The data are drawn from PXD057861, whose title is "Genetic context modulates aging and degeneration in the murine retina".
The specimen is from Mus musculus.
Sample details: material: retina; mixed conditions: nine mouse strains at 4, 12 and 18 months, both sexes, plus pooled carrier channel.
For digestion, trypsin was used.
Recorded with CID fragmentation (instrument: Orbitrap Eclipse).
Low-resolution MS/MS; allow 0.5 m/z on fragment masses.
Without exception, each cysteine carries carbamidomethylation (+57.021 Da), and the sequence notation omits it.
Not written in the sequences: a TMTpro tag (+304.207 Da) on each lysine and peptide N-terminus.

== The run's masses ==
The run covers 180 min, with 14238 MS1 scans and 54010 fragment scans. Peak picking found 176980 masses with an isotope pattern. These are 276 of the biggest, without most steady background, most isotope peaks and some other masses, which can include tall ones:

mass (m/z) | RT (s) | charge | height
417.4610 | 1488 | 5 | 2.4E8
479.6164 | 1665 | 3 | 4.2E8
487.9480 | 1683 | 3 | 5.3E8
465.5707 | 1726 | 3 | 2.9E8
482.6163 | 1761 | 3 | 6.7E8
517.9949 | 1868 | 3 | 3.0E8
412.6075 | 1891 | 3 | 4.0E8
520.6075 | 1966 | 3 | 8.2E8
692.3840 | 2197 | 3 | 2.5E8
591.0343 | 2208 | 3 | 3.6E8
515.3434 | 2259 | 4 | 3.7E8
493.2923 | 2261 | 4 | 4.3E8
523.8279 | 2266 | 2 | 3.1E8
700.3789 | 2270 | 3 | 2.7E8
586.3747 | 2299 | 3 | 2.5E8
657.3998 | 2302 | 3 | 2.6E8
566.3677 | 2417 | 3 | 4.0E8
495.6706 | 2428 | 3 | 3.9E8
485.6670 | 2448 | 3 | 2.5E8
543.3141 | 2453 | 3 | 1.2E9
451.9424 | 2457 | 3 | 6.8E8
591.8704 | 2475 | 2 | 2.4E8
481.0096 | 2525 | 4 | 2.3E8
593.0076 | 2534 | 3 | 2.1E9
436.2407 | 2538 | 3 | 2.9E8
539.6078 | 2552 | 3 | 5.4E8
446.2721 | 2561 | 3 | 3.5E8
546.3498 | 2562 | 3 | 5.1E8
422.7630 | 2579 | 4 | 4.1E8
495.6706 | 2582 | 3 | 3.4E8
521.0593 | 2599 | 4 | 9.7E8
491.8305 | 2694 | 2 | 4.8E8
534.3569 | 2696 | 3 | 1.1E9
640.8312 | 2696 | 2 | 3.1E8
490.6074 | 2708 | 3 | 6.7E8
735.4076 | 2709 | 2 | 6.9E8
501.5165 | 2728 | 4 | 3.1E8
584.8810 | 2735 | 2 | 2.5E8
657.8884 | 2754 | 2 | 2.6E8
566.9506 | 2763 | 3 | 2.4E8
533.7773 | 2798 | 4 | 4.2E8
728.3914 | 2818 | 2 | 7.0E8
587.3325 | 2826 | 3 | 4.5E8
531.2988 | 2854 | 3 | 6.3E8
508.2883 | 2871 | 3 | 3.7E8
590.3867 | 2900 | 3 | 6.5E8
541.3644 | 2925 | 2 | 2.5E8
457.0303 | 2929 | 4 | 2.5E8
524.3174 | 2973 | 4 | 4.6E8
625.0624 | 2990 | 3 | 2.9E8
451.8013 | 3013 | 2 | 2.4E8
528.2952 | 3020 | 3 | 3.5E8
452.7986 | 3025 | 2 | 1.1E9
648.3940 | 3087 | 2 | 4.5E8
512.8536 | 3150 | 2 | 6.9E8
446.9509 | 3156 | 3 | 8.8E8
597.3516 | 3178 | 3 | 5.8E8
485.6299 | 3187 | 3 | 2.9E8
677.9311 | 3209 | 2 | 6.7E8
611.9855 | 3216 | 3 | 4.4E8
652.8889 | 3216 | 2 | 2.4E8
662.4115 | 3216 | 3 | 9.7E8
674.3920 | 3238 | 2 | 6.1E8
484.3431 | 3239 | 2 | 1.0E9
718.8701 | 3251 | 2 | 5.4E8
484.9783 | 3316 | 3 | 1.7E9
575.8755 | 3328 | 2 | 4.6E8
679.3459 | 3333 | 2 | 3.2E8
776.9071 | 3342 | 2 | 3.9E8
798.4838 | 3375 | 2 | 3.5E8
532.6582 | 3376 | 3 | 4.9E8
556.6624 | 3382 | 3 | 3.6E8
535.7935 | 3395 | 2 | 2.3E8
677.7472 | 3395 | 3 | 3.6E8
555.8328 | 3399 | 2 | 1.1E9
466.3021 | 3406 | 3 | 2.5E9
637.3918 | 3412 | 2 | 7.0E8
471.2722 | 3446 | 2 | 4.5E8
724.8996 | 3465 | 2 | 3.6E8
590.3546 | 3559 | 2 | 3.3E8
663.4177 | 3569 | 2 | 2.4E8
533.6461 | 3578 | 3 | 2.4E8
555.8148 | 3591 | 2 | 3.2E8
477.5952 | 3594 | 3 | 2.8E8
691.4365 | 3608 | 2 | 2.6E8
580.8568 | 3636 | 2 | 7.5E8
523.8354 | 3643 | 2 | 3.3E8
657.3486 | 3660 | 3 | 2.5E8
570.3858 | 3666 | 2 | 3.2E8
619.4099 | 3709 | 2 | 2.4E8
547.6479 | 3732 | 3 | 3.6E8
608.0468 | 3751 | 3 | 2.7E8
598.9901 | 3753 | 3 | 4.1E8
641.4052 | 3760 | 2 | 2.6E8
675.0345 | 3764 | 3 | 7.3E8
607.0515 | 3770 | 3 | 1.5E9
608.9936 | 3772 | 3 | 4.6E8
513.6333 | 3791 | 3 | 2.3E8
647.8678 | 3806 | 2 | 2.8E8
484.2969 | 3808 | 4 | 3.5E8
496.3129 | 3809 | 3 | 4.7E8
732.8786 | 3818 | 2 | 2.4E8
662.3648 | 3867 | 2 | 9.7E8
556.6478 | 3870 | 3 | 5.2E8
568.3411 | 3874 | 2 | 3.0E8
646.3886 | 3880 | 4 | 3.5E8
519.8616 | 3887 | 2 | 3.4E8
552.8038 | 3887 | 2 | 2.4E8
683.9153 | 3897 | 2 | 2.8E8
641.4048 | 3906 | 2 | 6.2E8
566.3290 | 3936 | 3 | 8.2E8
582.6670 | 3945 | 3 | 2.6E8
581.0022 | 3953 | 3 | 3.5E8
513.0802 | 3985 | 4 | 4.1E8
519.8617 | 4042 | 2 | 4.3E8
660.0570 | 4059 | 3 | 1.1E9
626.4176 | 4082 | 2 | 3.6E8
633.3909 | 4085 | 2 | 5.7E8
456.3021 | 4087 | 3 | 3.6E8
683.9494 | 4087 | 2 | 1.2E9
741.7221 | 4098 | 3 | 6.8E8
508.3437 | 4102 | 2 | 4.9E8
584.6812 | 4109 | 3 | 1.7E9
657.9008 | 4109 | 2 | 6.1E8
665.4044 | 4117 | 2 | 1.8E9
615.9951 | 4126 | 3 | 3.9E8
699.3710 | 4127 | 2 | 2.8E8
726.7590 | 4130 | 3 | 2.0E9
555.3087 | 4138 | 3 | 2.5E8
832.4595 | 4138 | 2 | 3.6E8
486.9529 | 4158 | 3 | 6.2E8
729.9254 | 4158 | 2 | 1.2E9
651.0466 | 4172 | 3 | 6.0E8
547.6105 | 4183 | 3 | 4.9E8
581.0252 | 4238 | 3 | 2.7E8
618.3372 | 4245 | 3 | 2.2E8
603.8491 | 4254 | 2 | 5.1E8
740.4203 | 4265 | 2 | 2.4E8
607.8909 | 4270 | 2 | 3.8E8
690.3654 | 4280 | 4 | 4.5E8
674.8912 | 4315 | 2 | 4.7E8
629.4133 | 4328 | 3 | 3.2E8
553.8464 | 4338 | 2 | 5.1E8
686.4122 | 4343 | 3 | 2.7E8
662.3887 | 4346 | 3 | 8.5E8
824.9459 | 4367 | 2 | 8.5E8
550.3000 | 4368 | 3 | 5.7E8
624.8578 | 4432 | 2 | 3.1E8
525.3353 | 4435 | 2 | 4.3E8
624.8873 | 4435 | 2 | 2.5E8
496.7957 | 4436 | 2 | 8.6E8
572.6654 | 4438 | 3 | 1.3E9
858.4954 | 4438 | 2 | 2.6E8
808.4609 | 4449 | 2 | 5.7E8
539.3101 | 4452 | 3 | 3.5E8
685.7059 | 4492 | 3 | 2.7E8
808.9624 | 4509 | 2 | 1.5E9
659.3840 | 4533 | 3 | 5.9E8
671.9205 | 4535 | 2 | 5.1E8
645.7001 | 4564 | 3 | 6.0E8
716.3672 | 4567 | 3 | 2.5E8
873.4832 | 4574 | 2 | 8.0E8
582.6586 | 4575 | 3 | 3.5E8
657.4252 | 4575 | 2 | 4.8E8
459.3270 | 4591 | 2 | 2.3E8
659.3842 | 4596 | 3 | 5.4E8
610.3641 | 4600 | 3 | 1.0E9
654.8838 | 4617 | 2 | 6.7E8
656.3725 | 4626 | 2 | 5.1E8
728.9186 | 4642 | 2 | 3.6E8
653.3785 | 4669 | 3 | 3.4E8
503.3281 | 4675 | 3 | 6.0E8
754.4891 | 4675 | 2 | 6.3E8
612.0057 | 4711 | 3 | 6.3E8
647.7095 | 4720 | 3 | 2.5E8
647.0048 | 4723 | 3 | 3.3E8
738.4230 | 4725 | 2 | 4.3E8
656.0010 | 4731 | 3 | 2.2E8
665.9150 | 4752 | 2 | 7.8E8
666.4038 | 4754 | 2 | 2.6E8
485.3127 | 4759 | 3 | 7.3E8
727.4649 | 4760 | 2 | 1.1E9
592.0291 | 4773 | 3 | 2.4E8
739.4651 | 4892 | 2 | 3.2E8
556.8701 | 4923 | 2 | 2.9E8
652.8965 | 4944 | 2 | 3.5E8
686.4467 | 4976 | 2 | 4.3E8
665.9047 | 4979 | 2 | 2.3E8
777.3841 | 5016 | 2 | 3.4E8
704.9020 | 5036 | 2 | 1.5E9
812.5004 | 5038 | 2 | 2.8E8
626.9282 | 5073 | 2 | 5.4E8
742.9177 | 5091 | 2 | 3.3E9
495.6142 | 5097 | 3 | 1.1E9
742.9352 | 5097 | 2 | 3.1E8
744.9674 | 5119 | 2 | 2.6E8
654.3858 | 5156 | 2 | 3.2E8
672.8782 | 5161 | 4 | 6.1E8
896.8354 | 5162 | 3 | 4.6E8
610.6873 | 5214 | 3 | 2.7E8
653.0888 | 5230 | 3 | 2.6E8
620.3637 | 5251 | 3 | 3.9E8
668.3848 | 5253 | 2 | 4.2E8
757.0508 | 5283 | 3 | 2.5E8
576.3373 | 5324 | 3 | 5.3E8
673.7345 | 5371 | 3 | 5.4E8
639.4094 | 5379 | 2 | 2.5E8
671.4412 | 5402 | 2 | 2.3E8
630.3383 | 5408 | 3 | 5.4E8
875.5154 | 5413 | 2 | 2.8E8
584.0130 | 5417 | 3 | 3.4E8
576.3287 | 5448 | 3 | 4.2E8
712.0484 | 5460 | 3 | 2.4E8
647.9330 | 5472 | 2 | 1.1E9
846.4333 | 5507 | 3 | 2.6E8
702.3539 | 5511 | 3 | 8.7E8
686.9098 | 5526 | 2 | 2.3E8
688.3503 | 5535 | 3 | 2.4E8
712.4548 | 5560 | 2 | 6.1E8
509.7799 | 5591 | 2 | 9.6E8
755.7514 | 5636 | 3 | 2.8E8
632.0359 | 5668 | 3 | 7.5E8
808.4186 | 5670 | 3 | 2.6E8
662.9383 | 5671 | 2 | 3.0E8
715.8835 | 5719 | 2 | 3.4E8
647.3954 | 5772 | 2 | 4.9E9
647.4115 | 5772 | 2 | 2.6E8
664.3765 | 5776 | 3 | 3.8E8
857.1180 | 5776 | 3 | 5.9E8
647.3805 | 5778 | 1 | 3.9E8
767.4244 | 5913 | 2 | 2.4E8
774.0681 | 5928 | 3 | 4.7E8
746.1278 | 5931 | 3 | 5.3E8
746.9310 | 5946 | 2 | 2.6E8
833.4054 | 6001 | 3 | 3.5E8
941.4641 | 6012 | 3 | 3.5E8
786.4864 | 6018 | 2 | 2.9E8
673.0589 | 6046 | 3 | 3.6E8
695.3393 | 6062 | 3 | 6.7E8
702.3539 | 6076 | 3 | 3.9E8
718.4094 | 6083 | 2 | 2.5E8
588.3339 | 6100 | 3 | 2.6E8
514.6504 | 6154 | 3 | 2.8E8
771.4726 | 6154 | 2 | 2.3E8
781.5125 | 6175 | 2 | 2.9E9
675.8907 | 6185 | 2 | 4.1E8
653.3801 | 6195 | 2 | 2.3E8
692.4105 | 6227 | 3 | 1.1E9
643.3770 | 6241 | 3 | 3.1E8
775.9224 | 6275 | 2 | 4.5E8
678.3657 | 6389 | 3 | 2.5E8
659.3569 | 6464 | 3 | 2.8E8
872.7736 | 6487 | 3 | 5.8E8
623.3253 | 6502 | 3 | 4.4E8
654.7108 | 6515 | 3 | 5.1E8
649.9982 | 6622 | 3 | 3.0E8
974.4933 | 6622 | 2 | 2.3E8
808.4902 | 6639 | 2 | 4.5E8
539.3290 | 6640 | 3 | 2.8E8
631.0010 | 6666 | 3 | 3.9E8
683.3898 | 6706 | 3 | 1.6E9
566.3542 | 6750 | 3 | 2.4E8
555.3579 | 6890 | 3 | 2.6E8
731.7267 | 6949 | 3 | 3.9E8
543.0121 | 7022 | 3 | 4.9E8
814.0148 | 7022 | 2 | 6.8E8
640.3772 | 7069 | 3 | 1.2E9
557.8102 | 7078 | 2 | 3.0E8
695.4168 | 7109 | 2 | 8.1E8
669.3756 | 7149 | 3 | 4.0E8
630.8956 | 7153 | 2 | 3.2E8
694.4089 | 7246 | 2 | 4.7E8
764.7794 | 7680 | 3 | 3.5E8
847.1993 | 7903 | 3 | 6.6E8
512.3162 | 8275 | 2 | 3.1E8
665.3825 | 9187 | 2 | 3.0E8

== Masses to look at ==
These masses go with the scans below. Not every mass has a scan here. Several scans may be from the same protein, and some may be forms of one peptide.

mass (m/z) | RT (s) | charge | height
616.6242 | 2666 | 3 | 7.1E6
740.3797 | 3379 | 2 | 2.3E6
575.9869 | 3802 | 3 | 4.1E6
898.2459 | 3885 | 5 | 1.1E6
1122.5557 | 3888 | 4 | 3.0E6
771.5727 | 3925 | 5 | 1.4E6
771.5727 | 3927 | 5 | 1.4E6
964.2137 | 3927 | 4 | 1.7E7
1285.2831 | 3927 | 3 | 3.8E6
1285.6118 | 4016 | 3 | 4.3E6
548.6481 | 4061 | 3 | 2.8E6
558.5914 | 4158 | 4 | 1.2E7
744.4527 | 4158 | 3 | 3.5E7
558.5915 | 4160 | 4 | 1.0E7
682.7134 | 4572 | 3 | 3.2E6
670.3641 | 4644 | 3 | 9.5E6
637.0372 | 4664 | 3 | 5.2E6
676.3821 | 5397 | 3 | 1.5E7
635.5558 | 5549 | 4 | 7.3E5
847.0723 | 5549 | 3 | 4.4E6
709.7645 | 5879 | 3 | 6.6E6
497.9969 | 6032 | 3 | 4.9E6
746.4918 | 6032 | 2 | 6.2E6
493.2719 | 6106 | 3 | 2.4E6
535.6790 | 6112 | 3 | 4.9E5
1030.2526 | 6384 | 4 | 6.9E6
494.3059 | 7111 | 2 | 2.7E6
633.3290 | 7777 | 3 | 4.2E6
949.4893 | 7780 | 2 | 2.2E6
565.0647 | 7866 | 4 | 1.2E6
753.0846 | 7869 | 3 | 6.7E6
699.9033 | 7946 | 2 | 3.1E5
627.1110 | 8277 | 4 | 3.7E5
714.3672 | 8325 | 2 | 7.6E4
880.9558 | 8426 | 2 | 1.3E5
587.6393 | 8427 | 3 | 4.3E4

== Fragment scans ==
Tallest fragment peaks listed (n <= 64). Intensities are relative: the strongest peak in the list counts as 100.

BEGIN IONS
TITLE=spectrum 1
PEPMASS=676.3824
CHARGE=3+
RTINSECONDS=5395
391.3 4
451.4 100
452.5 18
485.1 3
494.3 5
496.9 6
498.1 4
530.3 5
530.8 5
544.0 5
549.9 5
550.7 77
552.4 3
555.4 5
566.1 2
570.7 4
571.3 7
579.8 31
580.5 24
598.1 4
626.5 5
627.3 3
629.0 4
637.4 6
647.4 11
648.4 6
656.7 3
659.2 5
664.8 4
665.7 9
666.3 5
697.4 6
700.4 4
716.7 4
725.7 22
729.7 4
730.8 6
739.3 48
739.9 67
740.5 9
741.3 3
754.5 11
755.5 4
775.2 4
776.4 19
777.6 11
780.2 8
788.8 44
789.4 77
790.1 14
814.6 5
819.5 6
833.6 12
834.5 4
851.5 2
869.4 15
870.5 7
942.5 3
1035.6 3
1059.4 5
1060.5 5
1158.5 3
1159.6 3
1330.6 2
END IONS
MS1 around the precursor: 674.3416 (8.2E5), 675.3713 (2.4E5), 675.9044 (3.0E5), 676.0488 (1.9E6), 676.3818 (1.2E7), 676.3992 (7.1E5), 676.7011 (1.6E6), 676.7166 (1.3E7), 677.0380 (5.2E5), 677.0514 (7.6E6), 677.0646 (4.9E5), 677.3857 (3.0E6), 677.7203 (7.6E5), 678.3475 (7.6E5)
Top hit: TGALEGPEVDGFVK (prob. 99%)
Explained peaks: 451.4 y1, 789.4 b13++, 550.7 y2, 739.9 b12++, 579.8 b9++, 776.4 b5, 452.5 y1 M+1, 869.4 y5, 833.6 b6, 777.6 b5 M+1, 647.4 b4, 754.5 y4, 665.7 b11++, 780.2 b13-H2O++, 870.5 y5 M+1, 637.4 b10++, 697.4 y3, 648.4 b4 M+1, 530.3 b8++, 626.5 y9++, 598.1 y8++, 755.5 y4 M+1, 834.5 b6 M+1, 1158.5 b9, 1330.6 b11, 851.5 y5-H2O

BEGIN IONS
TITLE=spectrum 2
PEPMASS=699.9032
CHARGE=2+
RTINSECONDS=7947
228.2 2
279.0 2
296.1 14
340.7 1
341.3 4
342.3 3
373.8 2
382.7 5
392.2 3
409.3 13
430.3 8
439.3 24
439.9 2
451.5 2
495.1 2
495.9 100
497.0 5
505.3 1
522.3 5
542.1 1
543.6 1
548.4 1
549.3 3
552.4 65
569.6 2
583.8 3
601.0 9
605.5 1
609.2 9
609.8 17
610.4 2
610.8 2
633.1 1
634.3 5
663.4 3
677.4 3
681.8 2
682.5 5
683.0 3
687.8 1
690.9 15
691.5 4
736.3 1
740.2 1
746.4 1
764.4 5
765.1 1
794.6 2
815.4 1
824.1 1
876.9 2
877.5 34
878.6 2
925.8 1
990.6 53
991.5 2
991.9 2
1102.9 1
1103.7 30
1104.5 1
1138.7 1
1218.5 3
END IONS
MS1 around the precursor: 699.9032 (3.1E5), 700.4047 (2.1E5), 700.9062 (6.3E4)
Top hit: MINTLILNY (prob. 99%)
Explained peaks: 990.6 b6, 877.5 b5, 1103.7 b7, 690.9 precursor-H2O++, 296.1 y2, 409.3 y3, 764.4 b4, 522.3 y4, 392.2 y3-NH3, 663.4 b3, 549.3 b2, 878.6 b5 M+1, 991.5 b6 M+1, 1104.5 b7 M+1

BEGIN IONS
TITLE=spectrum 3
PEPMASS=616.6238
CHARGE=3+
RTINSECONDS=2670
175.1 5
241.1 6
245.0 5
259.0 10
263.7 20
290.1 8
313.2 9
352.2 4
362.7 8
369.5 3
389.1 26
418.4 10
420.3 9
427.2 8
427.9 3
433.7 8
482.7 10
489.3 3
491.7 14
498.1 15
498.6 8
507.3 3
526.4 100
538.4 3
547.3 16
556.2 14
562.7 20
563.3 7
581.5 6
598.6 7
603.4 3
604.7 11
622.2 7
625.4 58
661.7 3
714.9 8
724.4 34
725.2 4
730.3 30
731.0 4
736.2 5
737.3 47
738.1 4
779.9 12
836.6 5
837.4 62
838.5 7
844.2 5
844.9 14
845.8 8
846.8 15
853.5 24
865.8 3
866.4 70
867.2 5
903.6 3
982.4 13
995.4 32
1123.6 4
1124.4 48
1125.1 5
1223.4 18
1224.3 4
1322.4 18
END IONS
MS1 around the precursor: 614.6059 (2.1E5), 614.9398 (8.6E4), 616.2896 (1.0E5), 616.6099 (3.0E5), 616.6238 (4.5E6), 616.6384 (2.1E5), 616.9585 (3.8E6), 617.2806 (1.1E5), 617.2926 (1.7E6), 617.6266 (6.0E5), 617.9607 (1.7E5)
Top hit: DSDDEEEVVHVDR (prob. 99%)
Explained peaks: 526.4 y4, 866.4 b5, 837.4 b12++, 625.4 y5, 1124.4 b7, 737.3 b4, 724.4 y6, 995.4 b6, 730.3 b10++, 389.1 y3, 853.5 y7, 562.7 b7++, 263.7 y4++, 1322.4 b9, 1223.4 b8, 547.3 y9-H2O++, 498.1 b6++, 556.2 y9++, 491.7 y8++, 982.4 y8, 779.9 b11++, 604.7 y10-H2O++, 418.4 y7-H2O++, 482.7 y8-H2O++, 313.2 y5++, 420.3 b1, 290.1 y2, 433.7 b5++, 362.7 y6++, 427.2 y7++, 714.9 y12++, 622.2 b3, 175.1 y1, 867.2 b5 M+1, 725.2 y6 M+1, 1224.3 b8 M+1, 661.7 b9++, 603.4 b8-H2O++, 507.3 b2

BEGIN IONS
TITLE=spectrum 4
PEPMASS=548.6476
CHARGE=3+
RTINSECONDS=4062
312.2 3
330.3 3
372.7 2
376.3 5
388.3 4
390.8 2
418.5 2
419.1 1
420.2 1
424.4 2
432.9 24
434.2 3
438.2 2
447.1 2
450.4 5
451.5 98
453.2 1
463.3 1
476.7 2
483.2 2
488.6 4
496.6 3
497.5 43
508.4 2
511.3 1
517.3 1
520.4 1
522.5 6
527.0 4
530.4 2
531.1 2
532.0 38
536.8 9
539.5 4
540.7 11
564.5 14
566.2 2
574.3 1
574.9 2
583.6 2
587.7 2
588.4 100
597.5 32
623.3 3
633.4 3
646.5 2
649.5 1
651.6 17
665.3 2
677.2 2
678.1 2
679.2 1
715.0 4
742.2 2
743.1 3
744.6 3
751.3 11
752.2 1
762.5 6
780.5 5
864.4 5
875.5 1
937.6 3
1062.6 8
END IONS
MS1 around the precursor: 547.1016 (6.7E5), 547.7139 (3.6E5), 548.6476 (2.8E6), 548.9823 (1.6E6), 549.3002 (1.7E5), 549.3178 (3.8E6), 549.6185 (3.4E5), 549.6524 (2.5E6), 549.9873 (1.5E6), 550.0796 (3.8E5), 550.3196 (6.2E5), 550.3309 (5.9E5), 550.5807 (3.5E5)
Top hit: SACQLESLK (prob. 99%)
Explained peaks: 588.4 b8-H2O++, 451.5 y1, 497.5 b6++, 532.0 b7-H2O++, 597.5 b8++, 432.9 b5++, 651.6 y3, 564.5 y2, 540.7 b7++, 751.3 b4, 1062.6 b7-H2O, 762.5 y4-H2O, 780.5 y4, 376.3 b4++, 864.4 b5, 623.3 b3, 633.4 y3-H2O, 752.2 b4 M+1

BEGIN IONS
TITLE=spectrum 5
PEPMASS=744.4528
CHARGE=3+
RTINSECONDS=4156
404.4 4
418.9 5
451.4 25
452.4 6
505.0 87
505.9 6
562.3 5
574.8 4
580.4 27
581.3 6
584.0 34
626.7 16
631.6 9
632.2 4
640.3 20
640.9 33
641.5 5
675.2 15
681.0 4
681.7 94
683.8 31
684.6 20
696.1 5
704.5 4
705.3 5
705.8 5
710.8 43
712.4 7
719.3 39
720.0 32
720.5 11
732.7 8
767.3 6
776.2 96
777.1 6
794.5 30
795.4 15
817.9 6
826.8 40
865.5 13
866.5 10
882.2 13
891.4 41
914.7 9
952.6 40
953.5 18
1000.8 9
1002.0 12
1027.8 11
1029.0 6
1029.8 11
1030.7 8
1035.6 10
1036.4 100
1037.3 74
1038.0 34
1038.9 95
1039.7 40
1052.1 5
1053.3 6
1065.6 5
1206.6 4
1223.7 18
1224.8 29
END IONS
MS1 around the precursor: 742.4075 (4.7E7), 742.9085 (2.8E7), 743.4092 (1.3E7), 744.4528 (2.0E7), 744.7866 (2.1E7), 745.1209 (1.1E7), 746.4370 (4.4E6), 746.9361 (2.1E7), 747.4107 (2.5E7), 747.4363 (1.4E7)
Top hit: VKGDGTISAITEK (prob. 99%)
Explained peaks: 776.2 b10++, 505.0 b4++, 891.4 b12++, 952.6 y6, 826.8 b11++, 719.3 b9++, 584.0 y8++ or b6++, 640.9 b7++, 683.8 b8++, 794.5 y4, 580.4 y2, 451.4 y1, 953.5 y6 M+1, 1223.7 y9, 795.4 y4 M+1, 882.2 b12-H2O++, 865.5 y5, 631.6 b7-H2O++, 914.7 y12++, 581.3 y2 M+1, 452.4 y1 M+1, 418.9 b2++, 404.4 b1

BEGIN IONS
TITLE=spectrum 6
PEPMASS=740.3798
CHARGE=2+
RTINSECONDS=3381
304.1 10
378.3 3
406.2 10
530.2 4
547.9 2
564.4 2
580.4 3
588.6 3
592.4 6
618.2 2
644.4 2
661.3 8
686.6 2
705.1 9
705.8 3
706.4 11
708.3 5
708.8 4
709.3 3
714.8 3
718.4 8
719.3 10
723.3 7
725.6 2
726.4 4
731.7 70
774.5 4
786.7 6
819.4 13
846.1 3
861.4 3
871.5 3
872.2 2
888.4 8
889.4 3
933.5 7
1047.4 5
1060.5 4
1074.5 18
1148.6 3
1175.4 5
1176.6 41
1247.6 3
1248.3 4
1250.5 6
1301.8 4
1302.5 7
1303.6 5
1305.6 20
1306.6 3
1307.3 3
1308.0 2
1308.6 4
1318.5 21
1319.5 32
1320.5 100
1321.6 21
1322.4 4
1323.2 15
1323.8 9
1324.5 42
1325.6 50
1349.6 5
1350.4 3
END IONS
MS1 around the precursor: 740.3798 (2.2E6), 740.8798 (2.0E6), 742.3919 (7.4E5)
Top hit: TWNLNNEER (prob. 99%)
Explained peaks: 731.7 precursor-H2O++, 1176.6 b7, 1305.6 b8, 1074.5 y8, 819.4 b4, 706.4 b3, 406.2 b1, 304.1 y2, 661.3 y5, 888.4 y7, 933.5 b5, 592.4 b2, 1047.4 b6, 530.2 y4-NH3, 1148.6 a7, 1306.6 b8 M+1, 889.4 y7 M+1, 378.3 a1, 564.4 a2

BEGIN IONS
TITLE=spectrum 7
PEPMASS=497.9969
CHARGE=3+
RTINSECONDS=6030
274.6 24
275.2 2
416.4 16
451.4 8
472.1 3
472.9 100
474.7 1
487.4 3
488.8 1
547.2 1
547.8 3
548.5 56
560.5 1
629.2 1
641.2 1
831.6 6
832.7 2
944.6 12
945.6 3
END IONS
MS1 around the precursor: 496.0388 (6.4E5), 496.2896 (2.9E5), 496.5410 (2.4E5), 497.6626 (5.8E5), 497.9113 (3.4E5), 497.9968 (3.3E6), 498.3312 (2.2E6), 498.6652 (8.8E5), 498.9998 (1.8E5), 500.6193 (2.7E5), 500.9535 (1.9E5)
Top hit: VNISLLPK (prob. 99%)
Explained peaks: 472.9 b6++, 548.5 y2, 274.6 y2++, 416.4 b5++, 944.6 b6, 451.4 y1, 831.6 b5, 945.6 b6 M+1, 832.7 b5 M+1

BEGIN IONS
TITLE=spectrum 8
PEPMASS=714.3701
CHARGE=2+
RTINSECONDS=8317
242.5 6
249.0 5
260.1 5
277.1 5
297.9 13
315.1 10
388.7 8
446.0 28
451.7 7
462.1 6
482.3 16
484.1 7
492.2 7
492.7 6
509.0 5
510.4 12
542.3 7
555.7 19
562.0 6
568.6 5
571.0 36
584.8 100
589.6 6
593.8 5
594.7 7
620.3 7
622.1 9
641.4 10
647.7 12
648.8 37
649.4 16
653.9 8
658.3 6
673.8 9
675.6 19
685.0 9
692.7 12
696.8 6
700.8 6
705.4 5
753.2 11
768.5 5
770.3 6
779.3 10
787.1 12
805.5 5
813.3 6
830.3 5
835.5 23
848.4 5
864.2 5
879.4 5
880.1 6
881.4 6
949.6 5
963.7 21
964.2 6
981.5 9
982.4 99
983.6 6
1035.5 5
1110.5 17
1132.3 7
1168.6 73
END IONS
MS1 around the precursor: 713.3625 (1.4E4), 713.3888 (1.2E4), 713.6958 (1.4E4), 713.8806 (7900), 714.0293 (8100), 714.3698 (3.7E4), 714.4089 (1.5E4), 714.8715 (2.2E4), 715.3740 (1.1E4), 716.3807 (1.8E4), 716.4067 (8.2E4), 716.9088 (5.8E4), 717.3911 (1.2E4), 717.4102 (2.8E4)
Top hit: LDAACFWQI (prob. 95%)
Explained peaks: 982.4 b6, 1168.6 b7, 446.0 y3, 835.5 b5, 753.2 y5, 983.6 b6 M+1, 705.4 precursor-H2O++, 260.1 y2

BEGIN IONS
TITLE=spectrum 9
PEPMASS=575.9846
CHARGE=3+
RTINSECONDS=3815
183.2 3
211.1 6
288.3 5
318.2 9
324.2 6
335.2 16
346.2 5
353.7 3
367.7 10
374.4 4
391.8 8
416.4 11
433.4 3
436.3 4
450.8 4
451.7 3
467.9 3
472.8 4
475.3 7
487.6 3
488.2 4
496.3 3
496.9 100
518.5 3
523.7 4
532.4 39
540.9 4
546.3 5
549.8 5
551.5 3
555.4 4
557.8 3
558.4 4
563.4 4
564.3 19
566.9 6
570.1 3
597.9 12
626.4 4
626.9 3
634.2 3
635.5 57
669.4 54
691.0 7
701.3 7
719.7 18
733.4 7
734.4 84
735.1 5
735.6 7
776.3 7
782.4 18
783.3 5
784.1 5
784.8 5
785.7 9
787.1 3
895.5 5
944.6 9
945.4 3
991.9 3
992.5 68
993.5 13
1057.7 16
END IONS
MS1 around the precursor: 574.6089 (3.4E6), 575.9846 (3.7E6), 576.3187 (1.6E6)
Top hit: MQAVPLLHGEGNR (prob. 99%)
Explained peaks: 496.9 y9++, 734.4 b4, 992.5 y9, 635.5 b3, 669.4 y6, 532.4 y5, 564.3 b2, 782.4 y7, 719.7 b11++, 1057.7 b7, 335.2 y6++, 993.5 y9 M+1, 597.9 b8++, 416.4 b5++, 367.7 b4++, 944.6 b6, 318.2 b3++, 391.8 y7++, 691.0 b10++, 475.3 y4, 346.2 y3, 895.5 y8, 783.3 y7 M+1, 436.3 b1, 472.8 b6++, 626.4 b9++, 945.4 b6 M+1

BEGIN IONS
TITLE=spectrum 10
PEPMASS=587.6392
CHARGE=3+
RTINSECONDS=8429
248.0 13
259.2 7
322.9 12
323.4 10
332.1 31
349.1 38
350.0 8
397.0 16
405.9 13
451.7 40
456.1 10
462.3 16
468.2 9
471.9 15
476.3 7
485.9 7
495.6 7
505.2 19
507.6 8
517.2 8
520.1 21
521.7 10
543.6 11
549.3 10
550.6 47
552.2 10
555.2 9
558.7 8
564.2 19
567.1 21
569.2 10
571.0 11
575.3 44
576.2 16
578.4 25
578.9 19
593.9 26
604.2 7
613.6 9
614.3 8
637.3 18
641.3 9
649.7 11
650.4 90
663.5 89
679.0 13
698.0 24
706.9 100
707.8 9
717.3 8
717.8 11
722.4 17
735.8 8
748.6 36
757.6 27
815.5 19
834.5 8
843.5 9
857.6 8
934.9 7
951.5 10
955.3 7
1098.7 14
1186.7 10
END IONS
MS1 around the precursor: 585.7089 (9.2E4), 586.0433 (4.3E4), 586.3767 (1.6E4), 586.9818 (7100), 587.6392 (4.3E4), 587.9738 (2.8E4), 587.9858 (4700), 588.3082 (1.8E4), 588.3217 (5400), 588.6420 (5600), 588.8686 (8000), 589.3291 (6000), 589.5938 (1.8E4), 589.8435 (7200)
Top hit: SGTIFDNFLITND (prob. 99%)
Explained peaks: 706.9 b10++, 650.4 b9++, 663.5 b4, 550.6 b3, 575.3 y5, 349.1 y3, 748.6 b11-H2O++, 332.1 y3-NH3 or b4++, 757.6 b11++, 593.9 b8++, 698.0 b10-H2O++, 722.4 y6, 576.2 y5 M+1, 462.3 y4, 1098.7 y9, 248.0 y2, 1186.7 b8, 951.5 y8, 350.0 y3 M+1

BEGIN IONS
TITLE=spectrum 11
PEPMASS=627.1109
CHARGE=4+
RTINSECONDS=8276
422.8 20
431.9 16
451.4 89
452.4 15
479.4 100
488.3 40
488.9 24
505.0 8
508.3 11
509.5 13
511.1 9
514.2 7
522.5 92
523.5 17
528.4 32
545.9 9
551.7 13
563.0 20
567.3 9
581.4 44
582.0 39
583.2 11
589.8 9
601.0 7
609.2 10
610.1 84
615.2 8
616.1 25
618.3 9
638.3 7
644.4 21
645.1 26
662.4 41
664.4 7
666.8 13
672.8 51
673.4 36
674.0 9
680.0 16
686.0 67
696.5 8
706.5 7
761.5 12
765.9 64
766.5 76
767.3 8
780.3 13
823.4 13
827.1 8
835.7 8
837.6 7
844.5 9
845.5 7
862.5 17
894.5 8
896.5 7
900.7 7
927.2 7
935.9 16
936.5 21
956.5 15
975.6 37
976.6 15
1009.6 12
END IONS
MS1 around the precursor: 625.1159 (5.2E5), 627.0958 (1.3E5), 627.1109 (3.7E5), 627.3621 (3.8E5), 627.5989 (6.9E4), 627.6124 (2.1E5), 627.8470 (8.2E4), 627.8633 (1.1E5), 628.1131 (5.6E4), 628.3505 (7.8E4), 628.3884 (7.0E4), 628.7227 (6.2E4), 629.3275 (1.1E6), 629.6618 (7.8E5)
Top hit: DVLETLWGGPANLEAIAK (prob. 99%)
Explained peaks: 522.5 y2, 451.4 y1, 765.9 y12++, 672.8 y11++, 975.6 b6, 616.1 y9++, 644.4 y10++, 523.5 y2 M+1, 862.5 b5, 452.4 y1 M+1, 976.6 b6 M+1, 761.5 b4, 844.5 b5-H2O, 835.7 y5, 638.3 b9++, 927.2 b15-H2O++, 706.5 y4, 900.7 b14++

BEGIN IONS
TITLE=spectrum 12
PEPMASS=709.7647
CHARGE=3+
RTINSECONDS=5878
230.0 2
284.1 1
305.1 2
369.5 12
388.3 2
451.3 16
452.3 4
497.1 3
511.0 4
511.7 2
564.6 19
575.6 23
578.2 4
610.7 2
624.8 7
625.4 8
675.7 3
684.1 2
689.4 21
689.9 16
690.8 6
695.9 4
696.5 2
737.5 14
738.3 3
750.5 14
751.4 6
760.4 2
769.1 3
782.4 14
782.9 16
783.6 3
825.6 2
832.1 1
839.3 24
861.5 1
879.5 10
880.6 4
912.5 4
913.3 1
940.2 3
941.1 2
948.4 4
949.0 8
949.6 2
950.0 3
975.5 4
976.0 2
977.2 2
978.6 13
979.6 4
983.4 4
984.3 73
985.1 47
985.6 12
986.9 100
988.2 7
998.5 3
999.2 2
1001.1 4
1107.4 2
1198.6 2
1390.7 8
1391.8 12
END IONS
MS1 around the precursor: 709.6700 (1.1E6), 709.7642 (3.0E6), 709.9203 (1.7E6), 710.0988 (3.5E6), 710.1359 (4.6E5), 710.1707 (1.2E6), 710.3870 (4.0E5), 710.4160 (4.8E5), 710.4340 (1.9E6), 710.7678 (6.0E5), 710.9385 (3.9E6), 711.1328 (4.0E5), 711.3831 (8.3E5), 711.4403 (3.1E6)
Top hit: KPWEVEWLK (prob. 99%)
Explained peaks: 839.3 b8++, 575.6 b4++, 689.4 b6++, 564.6 y2, 782.9 b7++, 451.3 y1, 750.5 y3, 737.5 b1, 978.6 y5, 369.5 b1++, 879.5 y4, 625.4 b5++, 1390.7 y8, 751.4 y3 M+1, 452.3 y1 M+1, 511.0 b3++, 695.9 y8++, 979.6 y5 M+1, 880.6 y4 M+1, 738.3 b1 M+1

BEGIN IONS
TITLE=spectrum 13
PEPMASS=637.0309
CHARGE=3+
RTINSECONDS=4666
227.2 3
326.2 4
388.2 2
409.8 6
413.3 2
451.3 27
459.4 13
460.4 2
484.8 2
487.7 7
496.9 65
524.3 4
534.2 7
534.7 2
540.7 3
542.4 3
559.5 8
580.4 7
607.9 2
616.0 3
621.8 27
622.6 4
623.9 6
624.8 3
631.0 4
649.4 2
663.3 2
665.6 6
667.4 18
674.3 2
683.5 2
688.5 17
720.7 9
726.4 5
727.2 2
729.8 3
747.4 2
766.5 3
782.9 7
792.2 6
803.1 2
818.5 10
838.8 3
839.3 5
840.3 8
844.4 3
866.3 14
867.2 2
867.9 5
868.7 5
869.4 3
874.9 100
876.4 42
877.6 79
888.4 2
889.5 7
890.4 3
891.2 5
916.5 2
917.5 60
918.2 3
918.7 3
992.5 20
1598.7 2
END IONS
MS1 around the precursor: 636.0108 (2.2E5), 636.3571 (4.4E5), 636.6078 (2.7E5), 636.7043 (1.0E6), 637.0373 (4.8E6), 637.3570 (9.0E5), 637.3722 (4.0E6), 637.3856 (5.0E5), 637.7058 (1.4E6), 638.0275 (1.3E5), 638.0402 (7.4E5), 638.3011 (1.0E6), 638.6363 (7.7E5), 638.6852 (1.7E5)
Top hit: LEAEAVPEVSEK (prob. 99%)
Explained peaks: 877.6 y5-H2O, 496.9 y6++, 917.5 b6, 451.3 y1, 621.8 b9++, 992.5 y6, 667.4 y3, 459.4 b6++, 818.5 b5, 720.7 b11-H2O++, 580.4 y2, 665.6 b10++, 729.8 b11++, 766.5 y4, 747.4 b4

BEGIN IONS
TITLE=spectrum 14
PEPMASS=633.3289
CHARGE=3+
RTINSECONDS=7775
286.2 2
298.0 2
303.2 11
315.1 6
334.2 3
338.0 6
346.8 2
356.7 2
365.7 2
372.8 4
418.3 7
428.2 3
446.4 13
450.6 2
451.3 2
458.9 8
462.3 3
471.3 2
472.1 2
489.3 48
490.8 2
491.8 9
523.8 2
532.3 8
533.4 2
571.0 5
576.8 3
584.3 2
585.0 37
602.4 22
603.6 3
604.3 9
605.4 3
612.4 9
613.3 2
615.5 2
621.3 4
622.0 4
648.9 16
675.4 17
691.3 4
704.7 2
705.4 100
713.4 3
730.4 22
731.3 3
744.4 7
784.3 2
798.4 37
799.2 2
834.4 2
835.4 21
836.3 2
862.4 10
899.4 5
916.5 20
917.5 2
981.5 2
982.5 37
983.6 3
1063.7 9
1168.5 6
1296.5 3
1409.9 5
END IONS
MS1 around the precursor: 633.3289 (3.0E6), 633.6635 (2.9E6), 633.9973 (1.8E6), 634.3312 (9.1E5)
Compared with scan 8, the neutral mass is about 470.24 Da heavier. The peaks in common include scan 8's b5, b6 and b7. Moved by the same mass: scan 8's y2 to 730.4 (y5 here), y3 to 916.5 (y6 here).
Top hit: LDAACFWQIWQR (prob. 99%)
Explained peaks: 705.4 b9++, 489.3 y3, 982.5 b6, 585.0 b7++, 798.4 b10++, 602.4 y4, 730.4 y5, 835.4 b5, 916.5 y6, 675.4 b4, 648.9 b8++, 303.2 y2, 862.4 b11++, 1063.7 y7, 612.4 y8++, 604.3 b3, 491.8 b6++, 532.3 y7++, 458.9 y6++, 418.3 b1, 1168.5 b7, 1409.9 b9, 899.4 y6-NH3, 713.4 y5-NH3, 1296.5 b8, 983.6 b6 M+1, 605.4 b3 M+1, 731.3 y5 M+1, 603.6 y4 M+1, 471.3 y3-H2O, 836.3 b5 M+1, 917.5 y6 M+1

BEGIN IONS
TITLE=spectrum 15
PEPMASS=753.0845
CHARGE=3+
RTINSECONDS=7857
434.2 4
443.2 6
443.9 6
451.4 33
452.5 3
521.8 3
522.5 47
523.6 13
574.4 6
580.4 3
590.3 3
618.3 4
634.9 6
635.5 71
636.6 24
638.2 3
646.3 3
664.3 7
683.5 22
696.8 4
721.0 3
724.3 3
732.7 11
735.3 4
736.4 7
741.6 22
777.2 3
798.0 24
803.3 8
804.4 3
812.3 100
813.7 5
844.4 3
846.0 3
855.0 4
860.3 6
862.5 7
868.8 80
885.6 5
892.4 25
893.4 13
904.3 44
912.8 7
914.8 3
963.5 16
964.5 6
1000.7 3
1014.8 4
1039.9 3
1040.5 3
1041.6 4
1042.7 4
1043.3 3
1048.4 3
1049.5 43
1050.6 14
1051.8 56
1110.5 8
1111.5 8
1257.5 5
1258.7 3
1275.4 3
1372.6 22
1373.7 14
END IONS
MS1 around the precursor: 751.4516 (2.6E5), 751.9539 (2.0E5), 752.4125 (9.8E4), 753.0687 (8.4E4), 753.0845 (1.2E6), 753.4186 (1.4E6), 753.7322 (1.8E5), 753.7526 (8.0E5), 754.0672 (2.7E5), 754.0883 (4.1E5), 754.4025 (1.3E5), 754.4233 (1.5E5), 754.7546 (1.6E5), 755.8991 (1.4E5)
Top hit: ETELDAFFDHLLAK (prob. 99%)
Explained peaks: 812.3 b11++, 868.8 b12++, 635.5 y3, 522.5 y2, 904.3 b13++, 451.4 y1, 892.4 b5, 636.6 y3 M+1, 1372.6 b9, 683.5 y9++, 963.5 b6, 1373.7 b9 M+1, 893.4 b5 M+1, 523.6 y2 M+1, 1110.5 b7, 664.3 b3, 964.5 b6 M+1, 574.4 y7++, 885.6 y5, 646.3 b3-H2O, 1000.7 y6, 452.5 y1 M+1

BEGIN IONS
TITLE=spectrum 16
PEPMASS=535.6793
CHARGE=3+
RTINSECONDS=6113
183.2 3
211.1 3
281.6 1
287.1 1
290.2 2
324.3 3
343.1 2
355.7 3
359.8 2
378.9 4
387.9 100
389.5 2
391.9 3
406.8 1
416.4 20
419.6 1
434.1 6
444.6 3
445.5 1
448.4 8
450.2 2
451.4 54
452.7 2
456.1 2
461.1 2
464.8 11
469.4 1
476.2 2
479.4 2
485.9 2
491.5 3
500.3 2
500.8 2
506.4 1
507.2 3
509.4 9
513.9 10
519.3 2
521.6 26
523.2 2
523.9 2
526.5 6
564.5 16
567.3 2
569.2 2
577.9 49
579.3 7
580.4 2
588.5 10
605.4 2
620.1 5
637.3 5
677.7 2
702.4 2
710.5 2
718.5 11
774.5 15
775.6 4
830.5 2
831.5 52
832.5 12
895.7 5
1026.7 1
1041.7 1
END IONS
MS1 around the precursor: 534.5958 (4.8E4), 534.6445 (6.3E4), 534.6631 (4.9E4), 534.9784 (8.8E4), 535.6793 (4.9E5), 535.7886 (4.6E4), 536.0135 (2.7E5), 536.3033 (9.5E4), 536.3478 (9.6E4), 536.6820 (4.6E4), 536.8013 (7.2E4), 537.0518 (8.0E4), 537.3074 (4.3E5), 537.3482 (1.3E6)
Top hit: NGELLPILK (prob. 99%)
Explained peaks: 387.9 y4++, 451.4 y1, 831.5 b5, 577.9 b8++, 521.6 b7++, 416.4 b5++, 564.5 y2, 774.5 y4, 832.5 b5 M+1, 718.5 b4, 464.8 b6++, 588.5 b3-NH3, 448.4 a2, 775.6 y4 M+1, 444.6 y5++, 500.8 y6++, 677.7 y3

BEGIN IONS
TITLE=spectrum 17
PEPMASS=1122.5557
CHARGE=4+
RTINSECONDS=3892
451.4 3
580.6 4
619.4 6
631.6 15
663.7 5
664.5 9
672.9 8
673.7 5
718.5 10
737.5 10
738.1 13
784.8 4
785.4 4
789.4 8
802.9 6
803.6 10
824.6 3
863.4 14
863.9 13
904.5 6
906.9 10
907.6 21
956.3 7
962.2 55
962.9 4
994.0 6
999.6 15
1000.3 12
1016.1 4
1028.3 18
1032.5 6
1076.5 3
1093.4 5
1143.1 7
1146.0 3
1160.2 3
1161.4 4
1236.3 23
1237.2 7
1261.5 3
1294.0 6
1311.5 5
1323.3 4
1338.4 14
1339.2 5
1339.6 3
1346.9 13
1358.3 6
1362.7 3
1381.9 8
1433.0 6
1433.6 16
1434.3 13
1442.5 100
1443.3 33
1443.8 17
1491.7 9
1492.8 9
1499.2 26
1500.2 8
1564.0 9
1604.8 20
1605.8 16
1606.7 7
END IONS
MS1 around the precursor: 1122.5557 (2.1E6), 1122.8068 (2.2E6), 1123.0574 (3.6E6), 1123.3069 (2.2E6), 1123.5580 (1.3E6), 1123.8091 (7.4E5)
Top hit: QADVADQQTTELPAEN[+0.9840]GETENQSPASEEEKEAK (prob. 85%); QADVADQQTTELPAENGETEN[+0.9840]QSPASEEEKEAK (prob. 5%)
Explained peaks (best match): 1442.5 y21++, 962.2 y21+++, 1499.2 y22++, 1236.3 y17++, 1604.8 b12, 1028.3 y13++ or b17-H2O++, 1605.8 b12 M+1, 631.6 b9++, 999.6 y22+++, 1338.4 b22++, 1000.3 b16-H2O++, 718.5 b4, 906.9 y11++, 1491.7 b11, 1492.8 b11 M+1, 789.4 b5, 1143.1 y15++, 904.5 b6, 1358.3 y19++, 1032.5 b7, 619.4 b3, 1294.0 y18++, 1362.7 b10, 824.6 y17+++, 451.4 y1, 1261.5 b9

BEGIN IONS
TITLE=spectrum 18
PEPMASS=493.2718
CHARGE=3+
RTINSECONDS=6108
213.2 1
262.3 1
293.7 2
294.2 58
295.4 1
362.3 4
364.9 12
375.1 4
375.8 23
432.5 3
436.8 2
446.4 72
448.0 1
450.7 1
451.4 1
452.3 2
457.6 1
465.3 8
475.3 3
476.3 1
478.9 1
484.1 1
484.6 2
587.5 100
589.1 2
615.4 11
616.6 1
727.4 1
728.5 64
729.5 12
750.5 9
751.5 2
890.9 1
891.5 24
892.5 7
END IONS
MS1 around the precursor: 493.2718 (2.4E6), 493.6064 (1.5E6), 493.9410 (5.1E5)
Top hit: FYLYPDLSR (prob. 70%); FYLYPDISR (prob. 30%)
Explained peaks (best match): 587.5 a2 or y5, 446.4 b4++, 728.5 b3, 294.2 y5++, 891.5 b4, 375.8 y6++, 729.5 b3 M+1, 364.9 b3++, 615.4 b2, 750.5 y6, 892.5 b4 M+1, 432.5 y7++, 751.5 y6 M+1

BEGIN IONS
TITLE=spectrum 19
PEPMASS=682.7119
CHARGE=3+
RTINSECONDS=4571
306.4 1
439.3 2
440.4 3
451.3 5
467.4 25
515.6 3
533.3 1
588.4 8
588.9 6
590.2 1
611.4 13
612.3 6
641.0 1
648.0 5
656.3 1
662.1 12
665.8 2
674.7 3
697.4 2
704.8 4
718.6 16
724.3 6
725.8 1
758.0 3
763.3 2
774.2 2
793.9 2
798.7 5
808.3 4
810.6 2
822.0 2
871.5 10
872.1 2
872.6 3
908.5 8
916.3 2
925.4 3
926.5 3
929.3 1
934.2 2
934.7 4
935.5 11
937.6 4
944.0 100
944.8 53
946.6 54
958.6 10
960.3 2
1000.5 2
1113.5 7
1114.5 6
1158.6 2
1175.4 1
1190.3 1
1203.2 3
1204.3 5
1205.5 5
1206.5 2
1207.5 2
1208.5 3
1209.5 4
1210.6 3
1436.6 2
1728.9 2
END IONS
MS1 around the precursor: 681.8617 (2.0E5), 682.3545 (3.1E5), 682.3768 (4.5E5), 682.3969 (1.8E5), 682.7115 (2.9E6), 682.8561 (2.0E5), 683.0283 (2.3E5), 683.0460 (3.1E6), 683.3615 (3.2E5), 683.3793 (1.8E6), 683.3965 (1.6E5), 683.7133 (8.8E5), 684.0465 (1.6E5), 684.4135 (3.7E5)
Top hit: VEREDIEFICK (prob. 99%)
Explained peaks: 467.4 b5++, 718.6 b9++, 611.4 y2, 662.1 b8++, 871.5 y4, 588.4 b7++, 612.3 y2 M+1, 451.3 y1, 1158.6 b7-NH3, 1000.5 y5, 533.3 b2

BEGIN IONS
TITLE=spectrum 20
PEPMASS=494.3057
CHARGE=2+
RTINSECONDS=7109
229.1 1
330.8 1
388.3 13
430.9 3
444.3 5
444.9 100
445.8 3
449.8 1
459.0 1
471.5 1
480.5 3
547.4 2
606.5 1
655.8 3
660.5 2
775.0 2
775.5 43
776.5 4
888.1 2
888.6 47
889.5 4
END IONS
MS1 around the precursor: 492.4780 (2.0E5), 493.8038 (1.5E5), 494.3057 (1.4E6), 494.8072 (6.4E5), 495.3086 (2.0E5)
Top hit: not identified

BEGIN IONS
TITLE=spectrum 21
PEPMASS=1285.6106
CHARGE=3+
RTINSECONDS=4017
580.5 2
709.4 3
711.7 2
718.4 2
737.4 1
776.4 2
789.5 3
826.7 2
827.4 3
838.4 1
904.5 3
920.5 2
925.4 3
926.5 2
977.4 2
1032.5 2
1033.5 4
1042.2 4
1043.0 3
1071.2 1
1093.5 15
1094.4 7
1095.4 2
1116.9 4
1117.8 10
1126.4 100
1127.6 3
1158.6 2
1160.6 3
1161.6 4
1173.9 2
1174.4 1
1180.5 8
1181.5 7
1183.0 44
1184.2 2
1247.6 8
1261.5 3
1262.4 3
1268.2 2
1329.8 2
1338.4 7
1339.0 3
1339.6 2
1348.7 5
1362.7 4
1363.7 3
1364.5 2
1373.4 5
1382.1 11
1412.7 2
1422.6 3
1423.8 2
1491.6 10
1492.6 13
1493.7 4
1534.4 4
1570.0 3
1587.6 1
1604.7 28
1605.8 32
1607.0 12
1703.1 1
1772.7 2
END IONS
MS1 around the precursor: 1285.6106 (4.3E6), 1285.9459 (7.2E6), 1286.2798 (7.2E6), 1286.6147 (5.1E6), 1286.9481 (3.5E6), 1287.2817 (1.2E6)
Compared with scan 17, the neutral mass is about 632.38 Da lighter. The peaks in common include that scan's b4, b5, b6, b7, b9, b10, b11 and b12. Moved by the same mass, divided by the ion's charge: that scan's y18++ to 977.4 (y15++ here), y19++ to 1042.2 (y16++ here), y21++ to 1126.4 (y18++ here), y22++ to 1183.0 (y19++ here).
Top hit: QADVADQQTTELPAEN[+0.9840]GETENQSPASEEEK (prob. 80%); QADVADQQTTELPAENGETEN[+0.9840]QSPASEEEK (prob. 10%)
Explained peaks (best match): 1126.4 y18++, 1183.0 y19++, 1605.8 b12 M+1, 1604.7 b12, 1093.5 y7, 1491.6 b11, 1180.5 y8, 1094.4 y7 M+1, 1181.5 y8 M+1, 1042.2 y16++, 1362.7 b10, 1363.7 b10 M+1, 1261.5 b9, 1160.6 b8, 789.5 b5, 925.4 y5, 904.5 b6, 709.4 y3, 1422.6 y10, 1032.5 b7, 711.7 y10++, 977.4 y15++, 718.4 b4, 926.5 y5 M+1, 838.4 y4

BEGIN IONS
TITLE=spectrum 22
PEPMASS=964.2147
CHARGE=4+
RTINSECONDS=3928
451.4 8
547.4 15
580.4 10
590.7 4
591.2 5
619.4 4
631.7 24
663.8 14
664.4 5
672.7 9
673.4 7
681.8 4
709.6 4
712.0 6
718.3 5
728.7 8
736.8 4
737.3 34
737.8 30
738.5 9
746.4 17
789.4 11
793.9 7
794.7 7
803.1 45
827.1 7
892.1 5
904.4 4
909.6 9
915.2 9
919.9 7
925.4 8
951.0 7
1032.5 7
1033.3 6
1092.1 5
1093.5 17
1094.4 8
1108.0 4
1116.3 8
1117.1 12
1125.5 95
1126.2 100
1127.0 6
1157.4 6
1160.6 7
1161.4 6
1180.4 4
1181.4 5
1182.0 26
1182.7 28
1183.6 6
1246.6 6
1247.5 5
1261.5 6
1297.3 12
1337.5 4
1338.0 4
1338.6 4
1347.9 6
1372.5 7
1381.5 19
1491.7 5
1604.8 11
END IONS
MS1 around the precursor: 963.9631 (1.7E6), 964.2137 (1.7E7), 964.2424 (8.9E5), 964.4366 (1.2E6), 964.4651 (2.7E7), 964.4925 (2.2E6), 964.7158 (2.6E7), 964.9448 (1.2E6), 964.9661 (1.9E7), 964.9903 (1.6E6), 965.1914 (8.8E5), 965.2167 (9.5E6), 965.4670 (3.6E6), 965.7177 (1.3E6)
Relative to scan 17, this peptide measures about 633.36 Da lighter. The peaks in common include that scan's b5, b6, b7, b9, b9++, b11, b12 and y1. Moved by the same mass, divided by the ion's charge: scan 17's y17++ to 919.9 (y14++ here), y21++ to 1125.5 (y18++ here).
Top hit: QADVADQQTTELPAENGETENQSPASEEEK (prob. 99%)
Explained peaks: 1125.5 y18++, 803.1 b12++, 1182.0 y19++, 631.7 b9++, 1381.5 b23++, 1093.5 y7, 746.4 b11++, 547.4 y7++, 1297.3 y21++, 1604.8 b12, 789.4 b5, 580.4 y2, 1094.4 y7 M+1, 451.4 y1, 925.4 y5, 827.1 y12++, 1160.6 b8, 1032.5 b7, 919.9 y14++, 1261.5 b9, 1347.9 y22++, 1246.6 y20++, 712.0 y10++, 1161.4 b8 M+1, 1491.7 b11, 718.3 b4, 904.4 b6, 709.6 y3, 619.4 b3

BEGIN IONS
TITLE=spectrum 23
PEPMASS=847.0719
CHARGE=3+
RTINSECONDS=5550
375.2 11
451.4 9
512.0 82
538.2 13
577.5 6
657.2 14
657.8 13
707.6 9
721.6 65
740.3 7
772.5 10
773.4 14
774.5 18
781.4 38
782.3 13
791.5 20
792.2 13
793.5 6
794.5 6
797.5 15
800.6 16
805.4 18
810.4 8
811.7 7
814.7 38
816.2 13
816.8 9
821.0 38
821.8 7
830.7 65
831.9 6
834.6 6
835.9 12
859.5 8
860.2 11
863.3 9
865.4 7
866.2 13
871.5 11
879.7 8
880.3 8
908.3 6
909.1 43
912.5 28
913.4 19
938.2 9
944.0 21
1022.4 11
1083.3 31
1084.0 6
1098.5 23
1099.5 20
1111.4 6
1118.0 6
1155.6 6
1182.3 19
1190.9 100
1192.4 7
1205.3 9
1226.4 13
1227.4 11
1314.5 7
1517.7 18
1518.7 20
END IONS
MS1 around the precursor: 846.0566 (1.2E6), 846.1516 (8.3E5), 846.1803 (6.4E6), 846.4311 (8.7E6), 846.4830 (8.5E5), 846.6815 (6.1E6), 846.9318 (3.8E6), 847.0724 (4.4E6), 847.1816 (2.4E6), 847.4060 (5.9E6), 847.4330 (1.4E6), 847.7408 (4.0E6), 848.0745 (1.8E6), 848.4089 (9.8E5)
Top hit: RGEYPDYQQWMGFSDSIR (prob. 99%)
Explained peaks: 512.0 b6++, 721.6 b9++, 814.7 b10++, 781.4 y7, 1083.3 b15++, 912.5 y8, 1098.5 y9, 1099.5 y9 M+1, 1518.7 y12 M+1, 913.4 y8 M+1, 1517.7 y12, 805.4 b10-H2O++, 657.2 b8++, 782.3 y7 M+1, 1226.4 y10, 1022.4 b6, 375.2 y3, 1227.4 y10 M+1, 938.2 y15-H2O++, 816.8 y13++, 880.3 b11++, 810.4 b4, 865.4 y14++, 908.3 b12++, 793.5 b4-NH3, 577.5 y5

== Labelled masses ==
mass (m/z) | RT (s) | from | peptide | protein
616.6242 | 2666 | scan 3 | DSDDEEEVVHVDR | Stx1b
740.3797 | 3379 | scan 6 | TWNLNNEER | Aipl1
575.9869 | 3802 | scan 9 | MQAVPLLHGEGNR | Aipl1
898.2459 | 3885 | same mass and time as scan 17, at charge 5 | QADVADQQTTELPAEN[+0.9840]GETENQSPASEEEKEAK (site uncertain) | Hmgn1
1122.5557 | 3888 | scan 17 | QADVADQQTTELPAEN[+0.9840]GETENQSPASEEEKEAK (site uncertain) | Hmgn1
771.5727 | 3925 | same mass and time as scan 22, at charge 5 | QADVADQQTTELPAENGETENQSPASEEEK | Hmgn1
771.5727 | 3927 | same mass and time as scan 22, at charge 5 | QADVADQQTTELPAENGETENQSPASEEEK | Hmgn1
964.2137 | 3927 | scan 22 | QADVADQQTTELPAENGETENQSPASEEEK | Hmgn1
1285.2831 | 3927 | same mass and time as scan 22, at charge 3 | QADVADQQTTELPAENGETENQSPASEEEK | Hmgn1
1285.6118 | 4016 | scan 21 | QADVADQQTTELPAEN[+0.9840]GETENQSPASEEEK (site uncertain) | Hmgn1
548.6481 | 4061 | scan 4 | SACQLESLK | Rnh1
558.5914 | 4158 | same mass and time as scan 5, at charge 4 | VKGDGTISAITEK | Slc6a11
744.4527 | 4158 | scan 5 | VKGDGTISAITEK | Slc6a11
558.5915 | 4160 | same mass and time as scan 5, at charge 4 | VKGDGTISAITEK | Slc6a11
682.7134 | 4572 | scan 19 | VEREDIEFICK | Cct4
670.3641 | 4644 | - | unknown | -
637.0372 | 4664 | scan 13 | LEAEAVPEVSEK | Glrx3
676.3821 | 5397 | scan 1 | TGALEGPEVDGFVK | Scgn
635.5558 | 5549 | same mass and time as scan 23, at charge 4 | RGEYPDYQQWMGFSDSIR | Crygc (or a close relative)
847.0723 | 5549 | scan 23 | RGEYPDYQQWMGFSDSIR | Crygc (or a close relative)
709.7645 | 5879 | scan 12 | KPWEVEWLK | Aipl1
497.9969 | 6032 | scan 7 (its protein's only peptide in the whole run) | VNISLLPK | Gnptab (rests on one peptide)
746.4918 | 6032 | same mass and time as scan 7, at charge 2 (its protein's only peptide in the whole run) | VNISLLPK | Gnptab (rests on one peptide)
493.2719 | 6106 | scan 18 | FYLYPDLSR (I or L uncertain) | Slc6a11 (or a close relative)
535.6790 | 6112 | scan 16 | NGELLPILK | Glrx3
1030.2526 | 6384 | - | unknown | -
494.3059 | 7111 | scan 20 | unknown | -
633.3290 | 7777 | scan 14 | LDAACFWQIWQR | Scgn
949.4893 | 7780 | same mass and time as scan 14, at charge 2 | LDAACFWQIWQR | Scgn
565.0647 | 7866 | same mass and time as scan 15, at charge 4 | ETELDAFFDHLLAK | Scgn
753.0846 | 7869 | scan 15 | ETELDAFFDHLLAK | Scgn
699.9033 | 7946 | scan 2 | MINTLILNY | Aipl1
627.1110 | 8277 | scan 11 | DVLETLWGGPANLEAIAK | Echdc1
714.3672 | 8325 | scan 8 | LDAACFWQI | Scgn
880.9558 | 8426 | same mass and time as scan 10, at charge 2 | SGTIFDNFLITND | Calr
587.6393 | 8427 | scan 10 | SGTIFDNFLITND | Calr

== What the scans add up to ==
- Scans 1, 8, 14 and 15: 4 peptides of Secretagogin (Scgn, Q91WD9). These scans cover residues 12-23, 34-47 and 214-227 of its 276 residues.
- Scans 2, 6, 9 and 12: 4 peptides of Aryl-hydrocarbon-interacting protein-like 1 (Aipl1, Q924K1). These scans cover residues 166-187, 216-224 and 228-236 of its 328 residues.
- Scans 5 and 18: 2 peptides of Sodium- and chloride-dependent GABA transporter 3 (Slc6a11, P31650). These scans cover residues 279-287 and 611-623 of its 627 residues. 1 of the peptides could also come from a close relative.
- Scans 13 and 16: 2 peptides of Glutaredoxin-3 (Glrx3, Q9CQM9). These scans cover residues 70-81 and 326-334 of its 337 residues.
- Scans 17, 21 and 22: 2 peptides of Non-histone chromosomal protein HMG-14 (Hmgn1, P18608). These scans cover residues 62-94 of its 96 residues.